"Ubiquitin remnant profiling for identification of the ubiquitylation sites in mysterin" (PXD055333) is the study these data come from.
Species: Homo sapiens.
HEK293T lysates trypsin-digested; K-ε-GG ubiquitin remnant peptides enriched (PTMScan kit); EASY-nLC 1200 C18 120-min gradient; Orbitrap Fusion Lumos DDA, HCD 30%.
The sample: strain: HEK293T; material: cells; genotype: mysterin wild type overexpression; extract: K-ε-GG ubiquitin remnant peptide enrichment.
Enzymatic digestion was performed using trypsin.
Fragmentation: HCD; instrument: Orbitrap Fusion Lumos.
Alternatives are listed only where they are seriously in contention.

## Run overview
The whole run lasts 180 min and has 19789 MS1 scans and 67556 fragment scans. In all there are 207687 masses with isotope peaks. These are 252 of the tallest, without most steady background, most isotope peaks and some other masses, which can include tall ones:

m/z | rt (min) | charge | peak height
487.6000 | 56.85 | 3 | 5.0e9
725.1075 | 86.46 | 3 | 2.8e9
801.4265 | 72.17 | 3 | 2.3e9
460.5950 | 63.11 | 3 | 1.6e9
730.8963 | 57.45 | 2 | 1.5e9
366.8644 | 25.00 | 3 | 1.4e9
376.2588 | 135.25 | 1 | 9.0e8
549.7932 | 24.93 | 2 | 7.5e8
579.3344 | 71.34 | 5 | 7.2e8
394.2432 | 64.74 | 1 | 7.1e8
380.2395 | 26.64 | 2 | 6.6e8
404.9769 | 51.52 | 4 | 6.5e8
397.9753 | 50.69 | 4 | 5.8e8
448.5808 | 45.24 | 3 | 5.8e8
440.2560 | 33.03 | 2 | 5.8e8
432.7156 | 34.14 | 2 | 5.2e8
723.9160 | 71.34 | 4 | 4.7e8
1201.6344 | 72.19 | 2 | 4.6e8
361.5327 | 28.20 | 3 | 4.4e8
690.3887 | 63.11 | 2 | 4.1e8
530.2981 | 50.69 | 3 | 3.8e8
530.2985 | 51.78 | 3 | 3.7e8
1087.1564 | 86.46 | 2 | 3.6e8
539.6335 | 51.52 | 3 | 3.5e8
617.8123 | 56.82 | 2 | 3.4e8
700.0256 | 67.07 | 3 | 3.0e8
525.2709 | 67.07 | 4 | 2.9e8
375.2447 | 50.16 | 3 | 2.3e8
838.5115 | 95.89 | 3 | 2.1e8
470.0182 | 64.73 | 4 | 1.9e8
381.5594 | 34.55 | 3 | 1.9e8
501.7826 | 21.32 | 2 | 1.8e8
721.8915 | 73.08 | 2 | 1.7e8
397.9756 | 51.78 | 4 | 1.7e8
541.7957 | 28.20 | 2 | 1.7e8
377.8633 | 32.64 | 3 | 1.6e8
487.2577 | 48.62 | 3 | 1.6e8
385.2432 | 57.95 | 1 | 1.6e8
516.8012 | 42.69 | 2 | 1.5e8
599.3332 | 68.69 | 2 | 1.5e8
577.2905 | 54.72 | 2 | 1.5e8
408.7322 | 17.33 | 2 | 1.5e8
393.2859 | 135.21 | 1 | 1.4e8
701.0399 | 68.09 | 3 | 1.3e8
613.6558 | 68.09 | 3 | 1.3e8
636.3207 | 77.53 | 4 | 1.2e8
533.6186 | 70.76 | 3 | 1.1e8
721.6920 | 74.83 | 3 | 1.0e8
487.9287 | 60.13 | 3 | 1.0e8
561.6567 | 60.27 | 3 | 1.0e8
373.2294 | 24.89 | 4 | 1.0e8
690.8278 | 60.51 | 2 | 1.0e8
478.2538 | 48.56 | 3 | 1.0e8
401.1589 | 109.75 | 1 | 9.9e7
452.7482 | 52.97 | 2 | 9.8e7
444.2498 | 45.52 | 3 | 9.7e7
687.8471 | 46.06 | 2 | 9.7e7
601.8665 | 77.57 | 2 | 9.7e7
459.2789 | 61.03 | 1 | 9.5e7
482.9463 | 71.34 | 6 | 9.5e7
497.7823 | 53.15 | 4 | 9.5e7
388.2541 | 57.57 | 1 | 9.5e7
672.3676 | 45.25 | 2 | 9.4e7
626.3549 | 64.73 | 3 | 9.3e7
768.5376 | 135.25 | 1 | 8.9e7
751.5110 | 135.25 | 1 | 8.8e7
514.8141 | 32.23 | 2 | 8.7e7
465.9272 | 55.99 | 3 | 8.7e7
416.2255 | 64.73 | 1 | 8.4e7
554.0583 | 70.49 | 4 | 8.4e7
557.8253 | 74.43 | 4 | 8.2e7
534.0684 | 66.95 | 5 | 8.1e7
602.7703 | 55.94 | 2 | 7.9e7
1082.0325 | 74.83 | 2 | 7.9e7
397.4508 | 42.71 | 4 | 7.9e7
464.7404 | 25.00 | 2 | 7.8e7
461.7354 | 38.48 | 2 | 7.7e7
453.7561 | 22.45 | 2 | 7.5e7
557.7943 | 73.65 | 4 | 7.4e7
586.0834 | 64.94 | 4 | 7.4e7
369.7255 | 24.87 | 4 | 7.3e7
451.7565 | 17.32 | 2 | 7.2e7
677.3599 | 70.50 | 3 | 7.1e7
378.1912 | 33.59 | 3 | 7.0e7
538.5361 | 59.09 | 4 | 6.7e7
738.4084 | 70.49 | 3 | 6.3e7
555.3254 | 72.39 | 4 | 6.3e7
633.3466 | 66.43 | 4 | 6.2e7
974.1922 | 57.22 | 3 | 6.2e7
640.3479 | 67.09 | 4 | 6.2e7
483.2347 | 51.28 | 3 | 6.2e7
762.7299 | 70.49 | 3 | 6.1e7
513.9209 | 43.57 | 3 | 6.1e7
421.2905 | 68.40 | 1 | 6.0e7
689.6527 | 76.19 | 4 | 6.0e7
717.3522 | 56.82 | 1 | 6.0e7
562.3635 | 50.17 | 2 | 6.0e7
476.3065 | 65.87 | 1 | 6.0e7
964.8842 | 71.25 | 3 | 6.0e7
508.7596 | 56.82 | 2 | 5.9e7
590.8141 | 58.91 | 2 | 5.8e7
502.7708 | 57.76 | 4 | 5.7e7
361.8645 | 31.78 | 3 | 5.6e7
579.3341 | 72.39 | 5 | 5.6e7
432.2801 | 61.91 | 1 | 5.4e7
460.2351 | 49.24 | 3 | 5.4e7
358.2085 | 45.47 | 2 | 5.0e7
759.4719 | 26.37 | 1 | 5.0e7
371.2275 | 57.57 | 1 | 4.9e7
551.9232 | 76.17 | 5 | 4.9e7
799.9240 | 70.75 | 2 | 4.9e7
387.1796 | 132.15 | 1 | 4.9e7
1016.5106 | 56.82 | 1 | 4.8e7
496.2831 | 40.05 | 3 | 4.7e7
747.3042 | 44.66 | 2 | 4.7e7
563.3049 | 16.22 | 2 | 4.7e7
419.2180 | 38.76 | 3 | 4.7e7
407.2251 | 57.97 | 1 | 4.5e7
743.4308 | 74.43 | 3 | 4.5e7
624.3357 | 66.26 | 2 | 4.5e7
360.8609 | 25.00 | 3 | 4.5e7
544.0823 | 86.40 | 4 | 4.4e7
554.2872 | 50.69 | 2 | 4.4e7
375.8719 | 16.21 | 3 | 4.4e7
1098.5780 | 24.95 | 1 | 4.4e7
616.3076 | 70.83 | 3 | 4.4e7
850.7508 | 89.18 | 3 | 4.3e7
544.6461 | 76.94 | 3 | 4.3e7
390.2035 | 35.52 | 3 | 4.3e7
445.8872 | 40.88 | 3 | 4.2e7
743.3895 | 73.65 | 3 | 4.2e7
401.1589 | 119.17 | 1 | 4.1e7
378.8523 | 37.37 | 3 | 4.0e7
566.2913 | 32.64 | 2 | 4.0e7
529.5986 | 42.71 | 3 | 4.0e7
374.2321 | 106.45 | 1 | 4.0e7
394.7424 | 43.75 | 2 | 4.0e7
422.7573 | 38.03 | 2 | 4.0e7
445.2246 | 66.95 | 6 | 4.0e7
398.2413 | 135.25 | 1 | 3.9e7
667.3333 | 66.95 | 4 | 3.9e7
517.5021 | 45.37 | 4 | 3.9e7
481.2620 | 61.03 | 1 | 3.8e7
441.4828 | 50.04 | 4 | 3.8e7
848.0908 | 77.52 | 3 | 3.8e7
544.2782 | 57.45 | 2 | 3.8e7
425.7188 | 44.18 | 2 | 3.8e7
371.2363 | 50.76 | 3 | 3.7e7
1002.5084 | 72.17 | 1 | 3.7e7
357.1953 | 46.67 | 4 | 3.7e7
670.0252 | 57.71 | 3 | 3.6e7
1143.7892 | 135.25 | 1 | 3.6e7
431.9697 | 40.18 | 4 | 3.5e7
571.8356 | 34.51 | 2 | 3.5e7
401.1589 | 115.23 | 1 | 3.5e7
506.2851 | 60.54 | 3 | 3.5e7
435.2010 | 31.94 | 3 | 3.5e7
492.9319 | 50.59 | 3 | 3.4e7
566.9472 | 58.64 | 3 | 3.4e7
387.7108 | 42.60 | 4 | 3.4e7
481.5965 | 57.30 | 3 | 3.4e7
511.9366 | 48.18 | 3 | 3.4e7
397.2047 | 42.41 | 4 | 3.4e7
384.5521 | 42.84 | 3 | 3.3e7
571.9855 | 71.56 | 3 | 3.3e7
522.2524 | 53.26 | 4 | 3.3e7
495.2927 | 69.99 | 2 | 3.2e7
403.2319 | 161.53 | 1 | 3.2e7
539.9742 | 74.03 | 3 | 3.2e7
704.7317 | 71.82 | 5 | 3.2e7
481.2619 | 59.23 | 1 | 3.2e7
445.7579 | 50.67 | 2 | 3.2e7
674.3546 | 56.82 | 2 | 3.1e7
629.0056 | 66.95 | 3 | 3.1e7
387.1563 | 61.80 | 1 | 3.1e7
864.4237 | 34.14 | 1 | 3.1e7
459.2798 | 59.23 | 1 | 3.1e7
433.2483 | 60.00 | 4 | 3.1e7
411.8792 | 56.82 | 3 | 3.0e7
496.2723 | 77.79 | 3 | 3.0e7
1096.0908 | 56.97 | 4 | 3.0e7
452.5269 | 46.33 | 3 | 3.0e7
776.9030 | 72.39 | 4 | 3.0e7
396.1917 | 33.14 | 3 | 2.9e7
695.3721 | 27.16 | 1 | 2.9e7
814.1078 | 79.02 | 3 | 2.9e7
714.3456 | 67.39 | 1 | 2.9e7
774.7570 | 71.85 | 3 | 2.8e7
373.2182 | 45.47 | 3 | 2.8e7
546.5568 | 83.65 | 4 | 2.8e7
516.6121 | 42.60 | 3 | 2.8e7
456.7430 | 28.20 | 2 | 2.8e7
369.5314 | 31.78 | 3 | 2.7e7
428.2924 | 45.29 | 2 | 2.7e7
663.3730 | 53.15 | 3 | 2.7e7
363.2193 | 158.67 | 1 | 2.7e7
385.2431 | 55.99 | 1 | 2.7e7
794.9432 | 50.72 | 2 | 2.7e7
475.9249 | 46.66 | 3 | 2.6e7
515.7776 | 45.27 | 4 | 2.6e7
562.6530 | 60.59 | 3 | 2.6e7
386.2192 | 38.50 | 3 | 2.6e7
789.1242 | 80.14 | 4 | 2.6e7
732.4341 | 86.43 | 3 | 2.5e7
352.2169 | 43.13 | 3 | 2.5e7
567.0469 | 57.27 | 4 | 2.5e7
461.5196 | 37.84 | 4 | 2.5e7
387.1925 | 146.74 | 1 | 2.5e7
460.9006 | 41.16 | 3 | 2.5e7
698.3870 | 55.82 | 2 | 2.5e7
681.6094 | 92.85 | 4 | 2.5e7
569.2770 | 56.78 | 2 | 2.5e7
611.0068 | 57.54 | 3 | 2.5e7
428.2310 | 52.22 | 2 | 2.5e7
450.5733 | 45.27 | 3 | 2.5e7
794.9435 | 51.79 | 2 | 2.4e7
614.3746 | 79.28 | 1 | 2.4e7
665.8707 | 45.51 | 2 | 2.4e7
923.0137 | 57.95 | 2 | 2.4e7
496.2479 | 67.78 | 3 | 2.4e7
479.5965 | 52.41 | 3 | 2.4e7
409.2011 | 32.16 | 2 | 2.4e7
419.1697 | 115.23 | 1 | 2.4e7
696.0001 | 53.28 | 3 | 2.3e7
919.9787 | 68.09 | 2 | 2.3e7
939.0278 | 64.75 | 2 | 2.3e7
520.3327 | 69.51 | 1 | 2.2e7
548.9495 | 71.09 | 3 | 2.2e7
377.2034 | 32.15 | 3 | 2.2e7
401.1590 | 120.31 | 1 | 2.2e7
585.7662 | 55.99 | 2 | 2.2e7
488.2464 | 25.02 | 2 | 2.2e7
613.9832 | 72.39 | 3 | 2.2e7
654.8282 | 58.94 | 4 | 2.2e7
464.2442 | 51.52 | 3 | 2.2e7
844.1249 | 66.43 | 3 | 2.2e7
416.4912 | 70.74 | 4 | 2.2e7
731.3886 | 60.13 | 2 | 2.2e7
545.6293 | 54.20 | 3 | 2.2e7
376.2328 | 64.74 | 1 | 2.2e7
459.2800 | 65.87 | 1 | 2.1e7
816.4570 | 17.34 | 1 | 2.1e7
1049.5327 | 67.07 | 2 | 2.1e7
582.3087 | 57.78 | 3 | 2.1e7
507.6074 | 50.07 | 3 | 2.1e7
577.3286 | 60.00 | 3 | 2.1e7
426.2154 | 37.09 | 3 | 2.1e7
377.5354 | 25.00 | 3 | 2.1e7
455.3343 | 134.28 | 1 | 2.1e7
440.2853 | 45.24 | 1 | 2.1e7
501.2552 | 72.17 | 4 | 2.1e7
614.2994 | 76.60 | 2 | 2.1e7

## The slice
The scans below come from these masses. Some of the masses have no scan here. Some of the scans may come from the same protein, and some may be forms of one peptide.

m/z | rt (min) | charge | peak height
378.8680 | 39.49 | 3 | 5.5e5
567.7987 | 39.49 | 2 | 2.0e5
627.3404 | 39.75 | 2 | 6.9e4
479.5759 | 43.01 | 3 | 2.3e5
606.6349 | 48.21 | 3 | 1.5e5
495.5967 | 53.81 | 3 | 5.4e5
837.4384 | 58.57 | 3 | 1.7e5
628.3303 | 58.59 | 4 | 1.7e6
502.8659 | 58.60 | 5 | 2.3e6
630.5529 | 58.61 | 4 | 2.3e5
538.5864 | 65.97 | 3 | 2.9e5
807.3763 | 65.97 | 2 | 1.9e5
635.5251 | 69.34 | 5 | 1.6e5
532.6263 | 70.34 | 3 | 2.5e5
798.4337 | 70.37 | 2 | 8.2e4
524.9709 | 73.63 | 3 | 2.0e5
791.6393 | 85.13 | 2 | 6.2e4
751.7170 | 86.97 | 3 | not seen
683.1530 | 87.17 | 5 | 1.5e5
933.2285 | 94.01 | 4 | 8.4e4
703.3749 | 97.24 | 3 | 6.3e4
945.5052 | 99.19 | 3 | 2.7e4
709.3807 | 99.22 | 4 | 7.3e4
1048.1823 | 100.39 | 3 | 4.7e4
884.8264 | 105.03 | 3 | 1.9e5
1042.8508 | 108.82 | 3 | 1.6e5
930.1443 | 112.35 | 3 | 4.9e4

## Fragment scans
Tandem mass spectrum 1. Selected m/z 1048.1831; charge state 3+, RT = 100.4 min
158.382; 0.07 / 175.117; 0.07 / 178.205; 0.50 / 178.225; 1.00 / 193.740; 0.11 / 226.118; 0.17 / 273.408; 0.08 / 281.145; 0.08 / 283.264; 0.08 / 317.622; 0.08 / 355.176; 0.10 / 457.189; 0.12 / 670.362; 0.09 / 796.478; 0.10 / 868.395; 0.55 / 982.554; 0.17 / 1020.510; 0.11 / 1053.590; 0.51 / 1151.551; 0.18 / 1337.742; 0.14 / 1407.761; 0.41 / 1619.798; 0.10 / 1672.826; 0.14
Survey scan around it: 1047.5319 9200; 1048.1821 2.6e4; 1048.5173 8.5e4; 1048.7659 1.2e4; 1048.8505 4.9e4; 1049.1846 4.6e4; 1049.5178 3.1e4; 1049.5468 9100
Top candidate: SLLVVHFWAPWAPQC[+57.0215]AQMNEVM[+15.9949]AELAK (55%)
Fragment annotation:
* 868.395 = y15(2+)
* 1053.590 = b9
* 1407.761 = b12
* 1151.551 = y10
* 982.554 = b8
* 226.118 = PQ internal
* 457.189 = APQC[+57.0215] internal
* 1020.510 = y9
* 796.478 = b7
* 355.176 = WAP internal

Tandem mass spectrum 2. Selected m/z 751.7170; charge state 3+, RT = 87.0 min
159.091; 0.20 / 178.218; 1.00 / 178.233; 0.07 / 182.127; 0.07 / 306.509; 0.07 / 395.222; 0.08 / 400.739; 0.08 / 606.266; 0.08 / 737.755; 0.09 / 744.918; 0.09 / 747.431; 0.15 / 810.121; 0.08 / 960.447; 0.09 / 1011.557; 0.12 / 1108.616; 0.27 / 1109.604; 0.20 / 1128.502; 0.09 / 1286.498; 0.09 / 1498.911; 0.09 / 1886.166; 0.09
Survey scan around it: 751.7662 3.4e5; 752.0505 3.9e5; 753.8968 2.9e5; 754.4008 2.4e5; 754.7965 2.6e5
Top candidate: [-17.0265]-QGLK[+114.0429]AYSNWPTYPQLYVK (60%)
Fragment annotation:
* 1108.616 = y9
* 159.091 = immonium W
* 747.431 = y6
* 1011.557 = y8
* 1128.502 = b9-17

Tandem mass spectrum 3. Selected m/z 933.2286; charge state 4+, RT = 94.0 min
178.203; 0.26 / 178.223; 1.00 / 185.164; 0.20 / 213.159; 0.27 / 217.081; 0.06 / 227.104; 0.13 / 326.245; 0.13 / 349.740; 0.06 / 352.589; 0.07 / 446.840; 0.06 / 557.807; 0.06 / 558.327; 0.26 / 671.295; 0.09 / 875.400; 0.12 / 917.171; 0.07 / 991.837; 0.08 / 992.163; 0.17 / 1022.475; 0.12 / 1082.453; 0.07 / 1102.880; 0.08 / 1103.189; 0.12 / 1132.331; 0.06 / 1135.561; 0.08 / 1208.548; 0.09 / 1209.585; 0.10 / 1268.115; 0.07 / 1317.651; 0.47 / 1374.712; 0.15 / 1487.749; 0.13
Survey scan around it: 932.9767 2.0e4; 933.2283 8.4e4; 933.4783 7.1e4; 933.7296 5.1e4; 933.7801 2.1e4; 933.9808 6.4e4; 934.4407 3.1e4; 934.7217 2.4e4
Top candidate: unidentified

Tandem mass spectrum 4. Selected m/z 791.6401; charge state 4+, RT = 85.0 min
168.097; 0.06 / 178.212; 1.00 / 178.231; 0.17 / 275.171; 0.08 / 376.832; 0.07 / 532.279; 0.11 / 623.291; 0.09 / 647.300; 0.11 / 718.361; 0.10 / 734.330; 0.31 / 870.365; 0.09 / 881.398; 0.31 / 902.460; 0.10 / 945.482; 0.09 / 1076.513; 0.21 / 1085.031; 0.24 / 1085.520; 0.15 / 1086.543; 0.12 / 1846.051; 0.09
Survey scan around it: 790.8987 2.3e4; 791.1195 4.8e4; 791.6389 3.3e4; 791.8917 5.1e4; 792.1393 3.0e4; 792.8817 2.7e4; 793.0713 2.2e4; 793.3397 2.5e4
Top candidate: QMVEILHK[+114.0429]HNIQFSSFDIFSDEEVR with an M+1 precursor (60%)
Fragment annotation:
* 881.398 = y7
* 734.330 = y6
* 1085.031 = b17(2+)
* 1076.513 = b17-17(2+)
* 532.279 = y4
* 647.300 = y5
* 945.482 = b15-17(2+)

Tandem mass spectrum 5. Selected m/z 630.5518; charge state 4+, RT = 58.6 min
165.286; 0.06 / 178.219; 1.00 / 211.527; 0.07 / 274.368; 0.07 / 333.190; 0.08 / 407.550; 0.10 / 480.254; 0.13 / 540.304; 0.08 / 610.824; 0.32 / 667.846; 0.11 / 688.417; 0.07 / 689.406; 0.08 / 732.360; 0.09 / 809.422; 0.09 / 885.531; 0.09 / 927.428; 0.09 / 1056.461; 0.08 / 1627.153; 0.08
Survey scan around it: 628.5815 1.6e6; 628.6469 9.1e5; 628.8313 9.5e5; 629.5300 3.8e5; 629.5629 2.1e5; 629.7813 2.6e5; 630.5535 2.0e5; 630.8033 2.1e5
Top candidate: TPLLDEEEEENPDKASK[+114.0429]FGTR (80%) or TPLLDEEEEENPDK[+114.0429]ASKFGTR (5%)
Fragment annotation for the first candidate:
* 610.824 = y10(2+)
* 480.254 = y4
* 667.846 = y11(2+)
* 407.550 = y10(3+)
* 927.428 = b8
* 809.422 = y6
* 732.360 = y12(2+)
* 1056.461 = b9
* 540.304 = b5
* 333.190 = y3

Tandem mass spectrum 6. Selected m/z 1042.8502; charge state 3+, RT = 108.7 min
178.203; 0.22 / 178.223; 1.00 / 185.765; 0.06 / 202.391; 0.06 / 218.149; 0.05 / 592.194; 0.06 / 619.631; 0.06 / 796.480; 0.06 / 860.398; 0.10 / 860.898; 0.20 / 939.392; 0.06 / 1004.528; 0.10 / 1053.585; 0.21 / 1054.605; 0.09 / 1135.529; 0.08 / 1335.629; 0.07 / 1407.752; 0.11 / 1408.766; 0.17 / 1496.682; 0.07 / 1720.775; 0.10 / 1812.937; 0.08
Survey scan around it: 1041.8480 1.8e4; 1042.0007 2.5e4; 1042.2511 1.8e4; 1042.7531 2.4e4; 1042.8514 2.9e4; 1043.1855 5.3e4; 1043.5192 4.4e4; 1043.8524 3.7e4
Top candidate: SLLVVHFWAPWAPQC[+57.0215]AQMNEVMAELAK (60%)
Fragment annotation:
* 1053.585 = b9
* 860.898 = y15(2+) isotope
* 1408.766 = b12 isotope
* 1407.752 = b12
* 860.398 = y15(2+)
* 1004.528 = y9
* 1135.529 = y10
* 796.480 = b7
* 218.149 = y2

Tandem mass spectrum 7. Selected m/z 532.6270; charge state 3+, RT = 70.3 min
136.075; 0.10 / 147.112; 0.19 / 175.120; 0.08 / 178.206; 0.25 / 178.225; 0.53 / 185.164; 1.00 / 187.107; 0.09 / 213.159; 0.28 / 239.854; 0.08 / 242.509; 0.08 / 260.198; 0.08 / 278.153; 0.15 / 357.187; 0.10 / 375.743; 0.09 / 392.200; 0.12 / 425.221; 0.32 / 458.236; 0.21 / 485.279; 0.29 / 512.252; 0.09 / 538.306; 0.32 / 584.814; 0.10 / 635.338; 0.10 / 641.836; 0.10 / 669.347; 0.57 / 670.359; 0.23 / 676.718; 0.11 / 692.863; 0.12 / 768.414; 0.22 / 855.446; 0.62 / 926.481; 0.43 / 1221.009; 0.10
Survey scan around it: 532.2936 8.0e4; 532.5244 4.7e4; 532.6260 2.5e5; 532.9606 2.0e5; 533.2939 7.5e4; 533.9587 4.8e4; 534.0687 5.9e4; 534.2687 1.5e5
Top candidate: VLTNK[+114.0429]ASVMLFMK (99%)
Fragment annotation:
* 185.164 = a2
* 855.446 = y7
* 669.347 = y5
* 926.481 = y8
* 538.306 = y4
* 425.221 = y3
* 213.159 = b2
* 768.414 = y6
* 458.236 = TNK[+114.0429] internal
* 147.112 = y1
* 278.153 = y2
* 392.200 = MLF internal
* 641.836 = y10(2+)
* 357.187 = NK[+114.0429] internal
* 584.814 = y9(2+)
* 187.107 = SV internal

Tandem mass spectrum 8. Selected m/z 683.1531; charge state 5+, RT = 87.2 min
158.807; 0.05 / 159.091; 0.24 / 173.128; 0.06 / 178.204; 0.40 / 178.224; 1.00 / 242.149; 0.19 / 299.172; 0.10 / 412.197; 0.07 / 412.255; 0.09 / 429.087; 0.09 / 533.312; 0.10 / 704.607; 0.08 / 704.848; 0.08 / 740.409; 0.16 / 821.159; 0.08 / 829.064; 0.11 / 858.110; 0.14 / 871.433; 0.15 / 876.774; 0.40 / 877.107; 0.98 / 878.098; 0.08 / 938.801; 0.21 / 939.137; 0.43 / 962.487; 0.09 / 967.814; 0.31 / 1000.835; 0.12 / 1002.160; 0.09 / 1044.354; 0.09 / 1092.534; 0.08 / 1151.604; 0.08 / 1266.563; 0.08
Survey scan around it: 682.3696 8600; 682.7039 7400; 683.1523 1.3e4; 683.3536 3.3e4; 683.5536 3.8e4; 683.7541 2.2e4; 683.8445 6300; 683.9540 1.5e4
Top candidate: no peptide assigned

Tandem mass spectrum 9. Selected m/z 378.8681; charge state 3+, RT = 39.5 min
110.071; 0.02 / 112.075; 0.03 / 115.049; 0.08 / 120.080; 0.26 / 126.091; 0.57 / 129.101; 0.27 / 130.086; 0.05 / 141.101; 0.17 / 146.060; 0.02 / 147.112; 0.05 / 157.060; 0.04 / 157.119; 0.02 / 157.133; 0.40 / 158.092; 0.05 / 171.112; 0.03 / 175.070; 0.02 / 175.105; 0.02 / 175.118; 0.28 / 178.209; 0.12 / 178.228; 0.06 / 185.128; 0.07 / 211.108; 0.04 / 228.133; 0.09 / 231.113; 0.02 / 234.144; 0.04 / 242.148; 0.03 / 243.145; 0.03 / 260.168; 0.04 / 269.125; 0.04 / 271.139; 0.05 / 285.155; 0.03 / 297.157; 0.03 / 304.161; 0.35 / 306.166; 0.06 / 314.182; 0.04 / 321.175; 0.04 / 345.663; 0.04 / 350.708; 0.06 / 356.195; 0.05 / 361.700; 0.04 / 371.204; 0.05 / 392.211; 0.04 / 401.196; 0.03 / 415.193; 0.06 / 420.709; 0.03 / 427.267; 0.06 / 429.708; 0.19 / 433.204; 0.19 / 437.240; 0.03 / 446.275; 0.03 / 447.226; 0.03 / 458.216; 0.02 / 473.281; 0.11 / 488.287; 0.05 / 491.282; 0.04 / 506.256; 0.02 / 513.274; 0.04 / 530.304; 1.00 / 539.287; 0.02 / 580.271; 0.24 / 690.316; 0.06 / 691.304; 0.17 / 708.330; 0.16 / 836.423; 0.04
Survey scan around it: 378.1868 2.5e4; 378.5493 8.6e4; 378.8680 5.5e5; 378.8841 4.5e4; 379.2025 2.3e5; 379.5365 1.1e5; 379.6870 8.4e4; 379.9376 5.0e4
Top candidate: ALK[+114.0429]QFEER (99%)
Fragment annotation:
* 157.133 = a2
* 304.161 = y2
* 175.118 = y1
* 120.080 = immonium F
* 580.271 = y4
* 433.204 = y3
* 691.304 = y5-17
* 708.330 = y5
* 185.128 = b2
* 415.193 = y3-18
* 690.316 = y5-18
* 427.267 = b3
* 158.092 = y1-17
* 345.663 = y5-18(2+)

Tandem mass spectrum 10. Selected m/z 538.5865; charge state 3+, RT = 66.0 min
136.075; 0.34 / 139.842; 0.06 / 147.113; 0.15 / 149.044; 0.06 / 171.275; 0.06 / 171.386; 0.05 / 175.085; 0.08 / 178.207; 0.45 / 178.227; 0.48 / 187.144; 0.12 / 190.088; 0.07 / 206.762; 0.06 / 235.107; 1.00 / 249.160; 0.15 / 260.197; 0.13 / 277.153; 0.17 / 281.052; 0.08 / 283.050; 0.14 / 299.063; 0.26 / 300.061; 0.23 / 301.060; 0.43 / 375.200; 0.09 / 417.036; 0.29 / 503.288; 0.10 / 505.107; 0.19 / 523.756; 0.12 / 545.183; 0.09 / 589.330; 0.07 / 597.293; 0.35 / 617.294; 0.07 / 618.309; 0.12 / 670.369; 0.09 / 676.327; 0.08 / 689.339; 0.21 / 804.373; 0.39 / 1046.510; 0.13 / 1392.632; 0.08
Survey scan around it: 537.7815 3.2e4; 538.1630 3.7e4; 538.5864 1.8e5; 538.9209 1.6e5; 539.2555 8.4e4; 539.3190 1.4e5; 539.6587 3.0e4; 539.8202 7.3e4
Top candidate: DFSAFK[+114.0429]DADNELK (99%)
Fragment annotation:
* 235.107 = a2
* 804.373 = y7
* 597.293 = y9(2+)
* 689.339 = y6
* 147.113 = y1
* 1046.510 = y8
* 260.197 = y2
* 523.756 = y8(2+)
* 618.309 = y5
* 676.327 = y11(2+)

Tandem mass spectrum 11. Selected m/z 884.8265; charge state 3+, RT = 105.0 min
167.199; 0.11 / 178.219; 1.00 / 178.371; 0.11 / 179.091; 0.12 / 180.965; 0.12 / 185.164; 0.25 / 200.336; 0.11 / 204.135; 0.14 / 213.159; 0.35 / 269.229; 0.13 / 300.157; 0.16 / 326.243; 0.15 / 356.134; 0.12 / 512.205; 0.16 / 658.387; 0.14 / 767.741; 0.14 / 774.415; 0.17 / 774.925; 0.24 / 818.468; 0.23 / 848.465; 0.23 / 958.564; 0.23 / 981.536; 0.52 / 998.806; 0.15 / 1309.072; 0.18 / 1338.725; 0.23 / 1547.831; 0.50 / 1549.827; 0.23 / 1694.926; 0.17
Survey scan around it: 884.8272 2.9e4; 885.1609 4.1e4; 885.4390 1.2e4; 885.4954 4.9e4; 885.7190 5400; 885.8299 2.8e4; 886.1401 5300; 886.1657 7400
Top candidate: VLLYGLGEIFPIENIYSATK[+114.0429]IGK (90%)
Fragment annotation:
* 981.536 = y8
* 1547.831 = y13
* 213.159 = b2
* 185.164 = a2
* 818.468 = y7
* 958.564 = b9
* 774.415 = y13(2+)
* 1694.926 = y14
* 326.243 = b3
* 204.135 = y2

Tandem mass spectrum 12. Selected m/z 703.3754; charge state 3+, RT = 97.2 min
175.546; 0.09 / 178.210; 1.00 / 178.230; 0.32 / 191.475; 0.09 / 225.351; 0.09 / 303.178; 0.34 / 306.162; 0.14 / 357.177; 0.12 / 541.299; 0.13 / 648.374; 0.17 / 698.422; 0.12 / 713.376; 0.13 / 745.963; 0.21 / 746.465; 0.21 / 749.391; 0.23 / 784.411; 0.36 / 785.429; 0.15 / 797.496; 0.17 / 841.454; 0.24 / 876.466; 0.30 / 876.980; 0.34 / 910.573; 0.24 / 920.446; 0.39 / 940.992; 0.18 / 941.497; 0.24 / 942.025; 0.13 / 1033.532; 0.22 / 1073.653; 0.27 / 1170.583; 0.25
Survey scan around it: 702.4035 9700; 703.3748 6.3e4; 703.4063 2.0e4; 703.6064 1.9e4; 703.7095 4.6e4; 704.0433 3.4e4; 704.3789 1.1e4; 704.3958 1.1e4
Top candidate: GAVEALAAALAHISGATSVDQR (90%)
Fragment annotation:
* 920.446 = y9
* 784.411 = y16(2+)
* 303.178 = y2
* 876.466 = y18(2+)
* 1170.583 = y11
* 941.497 = y19(2+) isotope
* 1033.532 = y10
* 940.992 = y19(2+)
* 713.376 = y14(2+)
* 541.299 = b6
* 357.177 = b4

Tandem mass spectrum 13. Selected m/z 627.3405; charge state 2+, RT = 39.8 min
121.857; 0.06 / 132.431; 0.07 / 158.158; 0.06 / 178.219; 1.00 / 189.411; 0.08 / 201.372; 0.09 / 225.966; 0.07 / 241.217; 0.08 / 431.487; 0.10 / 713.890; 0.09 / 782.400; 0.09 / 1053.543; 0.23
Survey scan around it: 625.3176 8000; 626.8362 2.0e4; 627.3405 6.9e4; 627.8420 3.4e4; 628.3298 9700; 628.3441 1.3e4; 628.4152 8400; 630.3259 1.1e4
Top candidate: VTGTLETK[+114.0429]YK (55%) or VTGTLETKYK[+114.0429] (5%)
Fragment annotation for the first candidate:
* 1053.543 = y8
* 782.400 = y5

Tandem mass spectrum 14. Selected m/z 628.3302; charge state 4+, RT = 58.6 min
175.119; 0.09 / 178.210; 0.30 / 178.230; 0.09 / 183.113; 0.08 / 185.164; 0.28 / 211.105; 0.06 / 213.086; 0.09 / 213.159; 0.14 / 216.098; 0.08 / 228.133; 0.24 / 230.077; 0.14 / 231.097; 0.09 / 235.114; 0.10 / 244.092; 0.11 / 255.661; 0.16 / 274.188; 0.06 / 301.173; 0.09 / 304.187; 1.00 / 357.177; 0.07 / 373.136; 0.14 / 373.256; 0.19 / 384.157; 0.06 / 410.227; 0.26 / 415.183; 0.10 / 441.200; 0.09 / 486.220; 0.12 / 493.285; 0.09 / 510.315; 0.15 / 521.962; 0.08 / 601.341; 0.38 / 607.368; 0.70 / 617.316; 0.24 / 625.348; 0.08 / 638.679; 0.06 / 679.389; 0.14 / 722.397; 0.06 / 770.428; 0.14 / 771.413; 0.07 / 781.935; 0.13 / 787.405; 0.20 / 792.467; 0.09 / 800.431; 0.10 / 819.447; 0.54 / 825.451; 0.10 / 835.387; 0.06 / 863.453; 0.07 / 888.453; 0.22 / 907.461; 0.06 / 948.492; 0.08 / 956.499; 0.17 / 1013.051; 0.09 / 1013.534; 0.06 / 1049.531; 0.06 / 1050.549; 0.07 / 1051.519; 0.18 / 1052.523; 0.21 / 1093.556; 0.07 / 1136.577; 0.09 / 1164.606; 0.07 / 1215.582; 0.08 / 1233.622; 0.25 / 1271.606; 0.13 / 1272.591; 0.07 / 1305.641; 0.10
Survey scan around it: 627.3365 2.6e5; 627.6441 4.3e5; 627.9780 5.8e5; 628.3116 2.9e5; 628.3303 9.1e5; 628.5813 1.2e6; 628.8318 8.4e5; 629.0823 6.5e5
Top candidate: INEEISVK[+114.0429]HLPSTEPDPHVVR (99%)
Fragment annotation:
* 304.187 = y5(2+)
* 607.368 = y5
* 819.447 = y7
* 410.227 = y7(2+)
* 1233.622 = y11
* 617.316 = y11(2+)
* 228.133 = b2
* 373.256 = y3
* 956.499 = y16(2+)
* 255.661 = y4(2+)
* 510.315 = y4
* 373.136 = NEE internal
* 486.220 = b4
* 244.092 = NE internal
* 415.183 = PSTE internal
* 231.097 = TE internal
* 175.119 = y1
* 1136.577 = y10
* 1013.051 = y17(2+)
* 493.285 = y4-17
* 213.086 = PD internal
* 948.492 = y8
* 216.098 = NE-28 internal
* 1164.606 = b9
* 863.453 = y14(2+)
* 357.177 = b3
* 211.105 = b2-17
* 722.397 = y6
* 274.188 = y2
* 1049.531 = y9

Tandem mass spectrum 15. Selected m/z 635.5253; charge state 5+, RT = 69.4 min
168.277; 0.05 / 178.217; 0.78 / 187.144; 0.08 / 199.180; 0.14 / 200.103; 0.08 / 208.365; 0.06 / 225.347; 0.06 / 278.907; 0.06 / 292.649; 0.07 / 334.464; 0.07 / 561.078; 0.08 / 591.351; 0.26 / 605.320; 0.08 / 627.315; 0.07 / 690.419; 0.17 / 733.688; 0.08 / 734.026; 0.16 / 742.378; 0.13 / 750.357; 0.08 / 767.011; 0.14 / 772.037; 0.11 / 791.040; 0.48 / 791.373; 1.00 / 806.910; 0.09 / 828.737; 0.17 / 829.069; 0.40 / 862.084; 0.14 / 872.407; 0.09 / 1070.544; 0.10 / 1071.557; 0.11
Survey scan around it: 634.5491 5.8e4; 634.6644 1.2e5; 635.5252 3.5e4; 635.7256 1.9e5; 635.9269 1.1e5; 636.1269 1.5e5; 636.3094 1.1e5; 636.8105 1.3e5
Top candidate: KVTYVVIGDGRDEEIAAK[+114.0429]QHNMPFWR (90%)
Fragment annotation:
* 791.373 = y19(3+) isotope
* 791.040 = y19(3+)
* 829.069 = y20(3+) isotope
* 591.351 = b5
* 828.737 = y20(3+)
* 690.419 = b6
* 734.026 = y17(3+) isotope
* 772.037 = y18(3+)
* 806.910 = y12(2+)
* 605.320 = y4
* 750.357 = y11(2+)
* 733.688 = y17(3+)

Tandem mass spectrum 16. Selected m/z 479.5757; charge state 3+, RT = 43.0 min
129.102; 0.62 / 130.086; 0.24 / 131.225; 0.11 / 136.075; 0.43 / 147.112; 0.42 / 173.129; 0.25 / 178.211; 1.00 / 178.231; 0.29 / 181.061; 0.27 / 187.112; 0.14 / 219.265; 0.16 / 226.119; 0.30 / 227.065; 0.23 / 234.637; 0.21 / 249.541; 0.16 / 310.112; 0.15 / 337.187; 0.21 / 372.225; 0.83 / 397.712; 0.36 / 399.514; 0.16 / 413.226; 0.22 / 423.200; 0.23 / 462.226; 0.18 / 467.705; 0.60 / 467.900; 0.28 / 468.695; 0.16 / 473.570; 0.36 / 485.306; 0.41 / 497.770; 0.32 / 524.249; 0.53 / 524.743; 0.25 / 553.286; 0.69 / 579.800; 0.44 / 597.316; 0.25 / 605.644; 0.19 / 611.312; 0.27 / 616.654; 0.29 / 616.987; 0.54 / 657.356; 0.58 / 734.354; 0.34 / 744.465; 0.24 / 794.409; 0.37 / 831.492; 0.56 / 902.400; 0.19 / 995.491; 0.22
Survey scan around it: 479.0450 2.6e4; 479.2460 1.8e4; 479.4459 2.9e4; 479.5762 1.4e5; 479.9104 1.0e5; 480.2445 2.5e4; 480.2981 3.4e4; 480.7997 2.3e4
Top candidate: QDAQSLHGDIPQK (99%)
Fragment annotation:
* 372.225 = y3
* 553.286 = y10-17(2+)
* 129.102 = y1-18
* 467.705 = b9-18(2+)
* 657.356 = y6
* 524.249 = b10-18(2+)
* 147.112 = y1
* 485.306 = y4
* 794.409 = y7
* 397.712 = y7(2+)
* 473.570 = p-18(3+)
* 497.770 = y9(2+)
* 226.119 = PQ internal
* 524.743 = b10-17(2+)
* 597.316 = y11(2+)
* 130.086 = y1-17
* 423.200 = LHGD internal
* 227.065 = b2-17
* 310.112 = HGD internal

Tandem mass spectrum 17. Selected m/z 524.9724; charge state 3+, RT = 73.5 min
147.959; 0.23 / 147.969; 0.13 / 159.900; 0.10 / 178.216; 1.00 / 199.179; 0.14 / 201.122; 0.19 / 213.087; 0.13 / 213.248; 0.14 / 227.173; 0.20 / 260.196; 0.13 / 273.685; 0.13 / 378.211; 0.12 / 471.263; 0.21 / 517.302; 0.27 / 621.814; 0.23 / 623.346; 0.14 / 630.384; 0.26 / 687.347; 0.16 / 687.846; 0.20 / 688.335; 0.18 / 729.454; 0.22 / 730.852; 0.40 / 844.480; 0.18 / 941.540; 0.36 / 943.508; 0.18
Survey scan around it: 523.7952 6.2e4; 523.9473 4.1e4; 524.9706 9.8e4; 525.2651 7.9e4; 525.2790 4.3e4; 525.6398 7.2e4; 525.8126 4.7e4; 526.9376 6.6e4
Top candidate: LLK[+114.0429]YPDVIQELK (99%)
Fragment annotation:
* 941.540 = y8
* 517.302 = y4
* 630.384 = y5
* 729.454 = y6
* 471.263 = y8(2+)
* 227.173 = b2
* 844.480 = y7
* 943.508 = b7
* 199.179 = a2
* 260.196 = y2

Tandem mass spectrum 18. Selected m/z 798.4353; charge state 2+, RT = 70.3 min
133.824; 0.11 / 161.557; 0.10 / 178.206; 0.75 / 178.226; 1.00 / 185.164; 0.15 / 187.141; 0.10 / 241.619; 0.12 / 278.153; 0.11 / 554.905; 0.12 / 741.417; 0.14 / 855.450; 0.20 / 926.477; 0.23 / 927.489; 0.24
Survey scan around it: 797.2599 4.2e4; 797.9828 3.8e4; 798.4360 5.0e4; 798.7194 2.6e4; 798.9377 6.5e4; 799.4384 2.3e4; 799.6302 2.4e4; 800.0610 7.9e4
The same neutral mass as scan 7, at another charge and at about the same time. Shared peaks include that scan's y2, y7 and y8.
Top candidate: VLTNK[+114.0429]ASVMLFMK (90%)
Fragment annotation:
* 926.477 = y8
* 855.450 = y7
* 185.164 = a2
* 741.417 = b6
* 278.153 = y2

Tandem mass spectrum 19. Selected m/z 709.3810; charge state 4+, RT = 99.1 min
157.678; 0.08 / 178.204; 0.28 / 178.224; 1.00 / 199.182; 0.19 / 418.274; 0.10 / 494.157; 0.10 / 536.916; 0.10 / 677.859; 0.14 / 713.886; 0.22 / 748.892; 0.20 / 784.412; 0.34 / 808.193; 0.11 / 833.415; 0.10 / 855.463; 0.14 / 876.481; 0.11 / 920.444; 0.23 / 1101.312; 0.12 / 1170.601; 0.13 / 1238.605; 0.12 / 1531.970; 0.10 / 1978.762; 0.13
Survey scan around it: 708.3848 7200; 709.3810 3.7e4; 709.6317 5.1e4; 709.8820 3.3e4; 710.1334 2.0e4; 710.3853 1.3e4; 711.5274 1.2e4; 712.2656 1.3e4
Relative to scan 12, the neutral mass is about 726.39 Da heavier. Recurring here: that scan's y9, y11 and y18(2+).
Top candidate: LIEEK[+114.0429]GAVEALAAALAHISGATSVDQR (90%)
Fragment annotation:
* 784.412 = b6
* 920.444 = y9
* 748.892 = y15(2+)
* 199.182 = a2
* 855.463 = b7
* 677.859 = y13(2+)
* 1170.601 = y11
* 876.481 = y18(2+)
* 833.415 = y8

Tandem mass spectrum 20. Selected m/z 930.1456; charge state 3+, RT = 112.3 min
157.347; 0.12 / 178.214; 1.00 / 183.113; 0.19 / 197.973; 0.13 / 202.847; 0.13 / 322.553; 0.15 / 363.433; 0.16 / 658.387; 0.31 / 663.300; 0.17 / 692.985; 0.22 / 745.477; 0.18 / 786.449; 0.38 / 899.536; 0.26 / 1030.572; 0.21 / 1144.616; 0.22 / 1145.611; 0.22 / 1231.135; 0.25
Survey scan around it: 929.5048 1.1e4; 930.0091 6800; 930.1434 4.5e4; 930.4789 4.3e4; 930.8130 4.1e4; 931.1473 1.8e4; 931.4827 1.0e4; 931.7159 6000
Top candidate: VTEPYNDLVK[+114.0429]EELNMIQGALELR (60%)
Fragment annotation:
* 786.449 = y7
* 658.387 = y6
* 899.536 = y8
* 1145.611 = y10 isotope
* 1144.616 = y10
* 1030.572 = y9
* 183.113 = b2-18

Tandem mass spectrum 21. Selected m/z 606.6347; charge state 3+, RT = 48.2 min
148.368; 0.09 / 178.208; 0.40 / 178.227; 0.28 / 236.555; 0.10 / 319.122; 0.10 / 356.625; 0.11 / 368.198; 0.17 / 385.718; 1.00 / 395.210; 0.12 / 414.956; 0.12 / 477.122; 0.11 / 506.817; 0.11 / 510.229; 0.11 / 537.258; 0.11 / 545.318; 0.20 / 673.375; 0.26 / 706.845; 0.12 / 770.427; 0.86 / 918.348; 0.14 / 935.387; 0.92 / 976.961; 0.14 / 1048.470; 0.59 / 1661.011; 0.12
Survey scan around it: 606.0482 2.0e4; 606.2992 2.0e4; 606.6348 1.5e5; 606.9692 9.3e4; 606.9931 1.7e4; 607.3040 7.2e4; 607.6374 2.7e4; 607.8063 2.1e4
Top candidate: [-17.0265]-QDAQSLHGDIPQK[+114.0429]QR (90%)
Fragment annotation:
* 385.718 = y5(2+)
* 935.387 = b9
* 770.427 = y5
* 1048.470 = b10
* 673.375 = y4
* 545.318 = y3

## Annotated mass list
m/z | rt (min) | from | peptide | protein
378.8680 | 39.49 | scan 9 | ALK[+114.0429]QFEER | LMBRD1
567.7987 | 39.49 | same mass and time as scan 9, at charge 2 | ALK[+114.0429]QFEER | LMBRD1
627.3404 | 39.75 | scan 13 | VTGTLETK[+114.0429]YK (uncertain) | VDAC2, if the peptide is right
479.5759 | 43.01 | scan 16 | QDAQSLHGDIPQK | DDX21
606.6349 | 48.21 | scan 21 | [-17.0265]-QDAQSLHGDIPQK[+114.0429]QR | DDX21
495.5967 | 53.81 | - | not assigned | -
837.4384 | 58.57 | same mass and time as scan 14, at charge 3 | INEEISVK[+114.0429]HLPSTEPDPHVVR | HNRNPUL1
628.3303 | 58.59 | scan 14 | INEEISVK[+114.0429]HLPSTEPDPHVVR | HNRNPUL1
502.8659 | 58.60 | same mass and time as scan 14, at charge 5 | INEEISVK[+114.0429]HLPSTEPDPHVVR | HNRNPUL1
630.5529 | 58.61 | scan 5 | TPLLDEEEEENPDKASK[+114.0429]FGTR (site uncertain) | ATP2B4
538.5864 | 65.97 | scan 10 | DFSAFK[+114.0429]DADNELK | CNNM4
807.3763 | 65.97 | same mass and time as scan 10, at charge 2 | DFSAFK[+114.0429]DADNELK | CNNM4
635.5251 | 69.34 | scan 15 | KVTYVVIGDGRDEEIAAK[+114.0429]QHNMPFWR | EYA3
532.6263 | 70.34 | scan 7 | VLTNK[+114.0429]ASVMLFMK | GLRX3
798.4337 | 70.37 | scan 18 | VLTNK[+114.0429]ASVMLFMK | GLRX3
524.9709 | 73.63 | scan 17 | LLK[+114.0429]YPDVIQELK | CNNM4
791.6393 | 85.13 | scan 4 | QMVEILHK[+114.0429]HNIQFSSFDIFSDEEVR with an M+1 precursor (uncertain) | GLRX3, if the peptide is right
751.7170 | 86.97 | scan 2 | [-17.0265]-QGLK[+114.0429]AYSNWPTYPQLYVK (uncertain) | GLRX3, if the peptide is right
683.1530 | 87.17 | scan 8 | not assigned | -
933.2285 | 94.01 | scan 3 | not assigned | -
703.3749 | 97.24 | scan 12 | GAVEALAAALAHISGATSVDQR | DDX21
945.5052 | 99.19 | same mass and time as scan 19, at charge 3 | LIEEK[+114.0429]GAVEALAAALAHISGATSVDQR | DDX21
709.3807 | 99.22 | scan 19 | LIEEK[+114.0429]GAVEALAAALAHISGATSVDQR | DDX21
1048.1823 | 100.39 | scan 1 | SLLVVHFWAPWAPQC[+57.0215]AQMNEVM[+15.9949]AELAK (uncertain) | GLRX3, if the peptide is right
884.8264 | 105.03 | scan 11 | VLLYGLGEIFPIENIYSATK[+114.0429]IGK | EYA3
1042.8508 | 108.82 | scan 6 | SLLVVHFWAPWAPQC[+57.0215]AQMNEVMAELAK (uncertain) | GLRX3, if the peptide is right
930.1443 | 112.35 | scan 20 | VTEPYNDLVK[+114.0429]EELNMIQGALELR (uncertain) | CNNM4, if the peptide is right

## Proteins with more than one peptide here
- Scans 10 and 17: 2 peptides of Metal transporter CNNM4 (CNNM4, Q6P4Q7). These scans cover residues 531-543 and 578-589 of its 775 residues. Scan 20 may belong here too.
- Scans 11 and 15: 2 peptides of Protein phosphatase EYA3 (EYA3, Q99504). These scans cover residues 493-515 and 529-554 of its 573 residues.
- Scans 12, 16, 19 and 21: 4 peptides of Nucleolar RNA helicase 2 (DDX21, Q9NR30). These scans cover residues 462-476 and 601-627 of its 783 residues.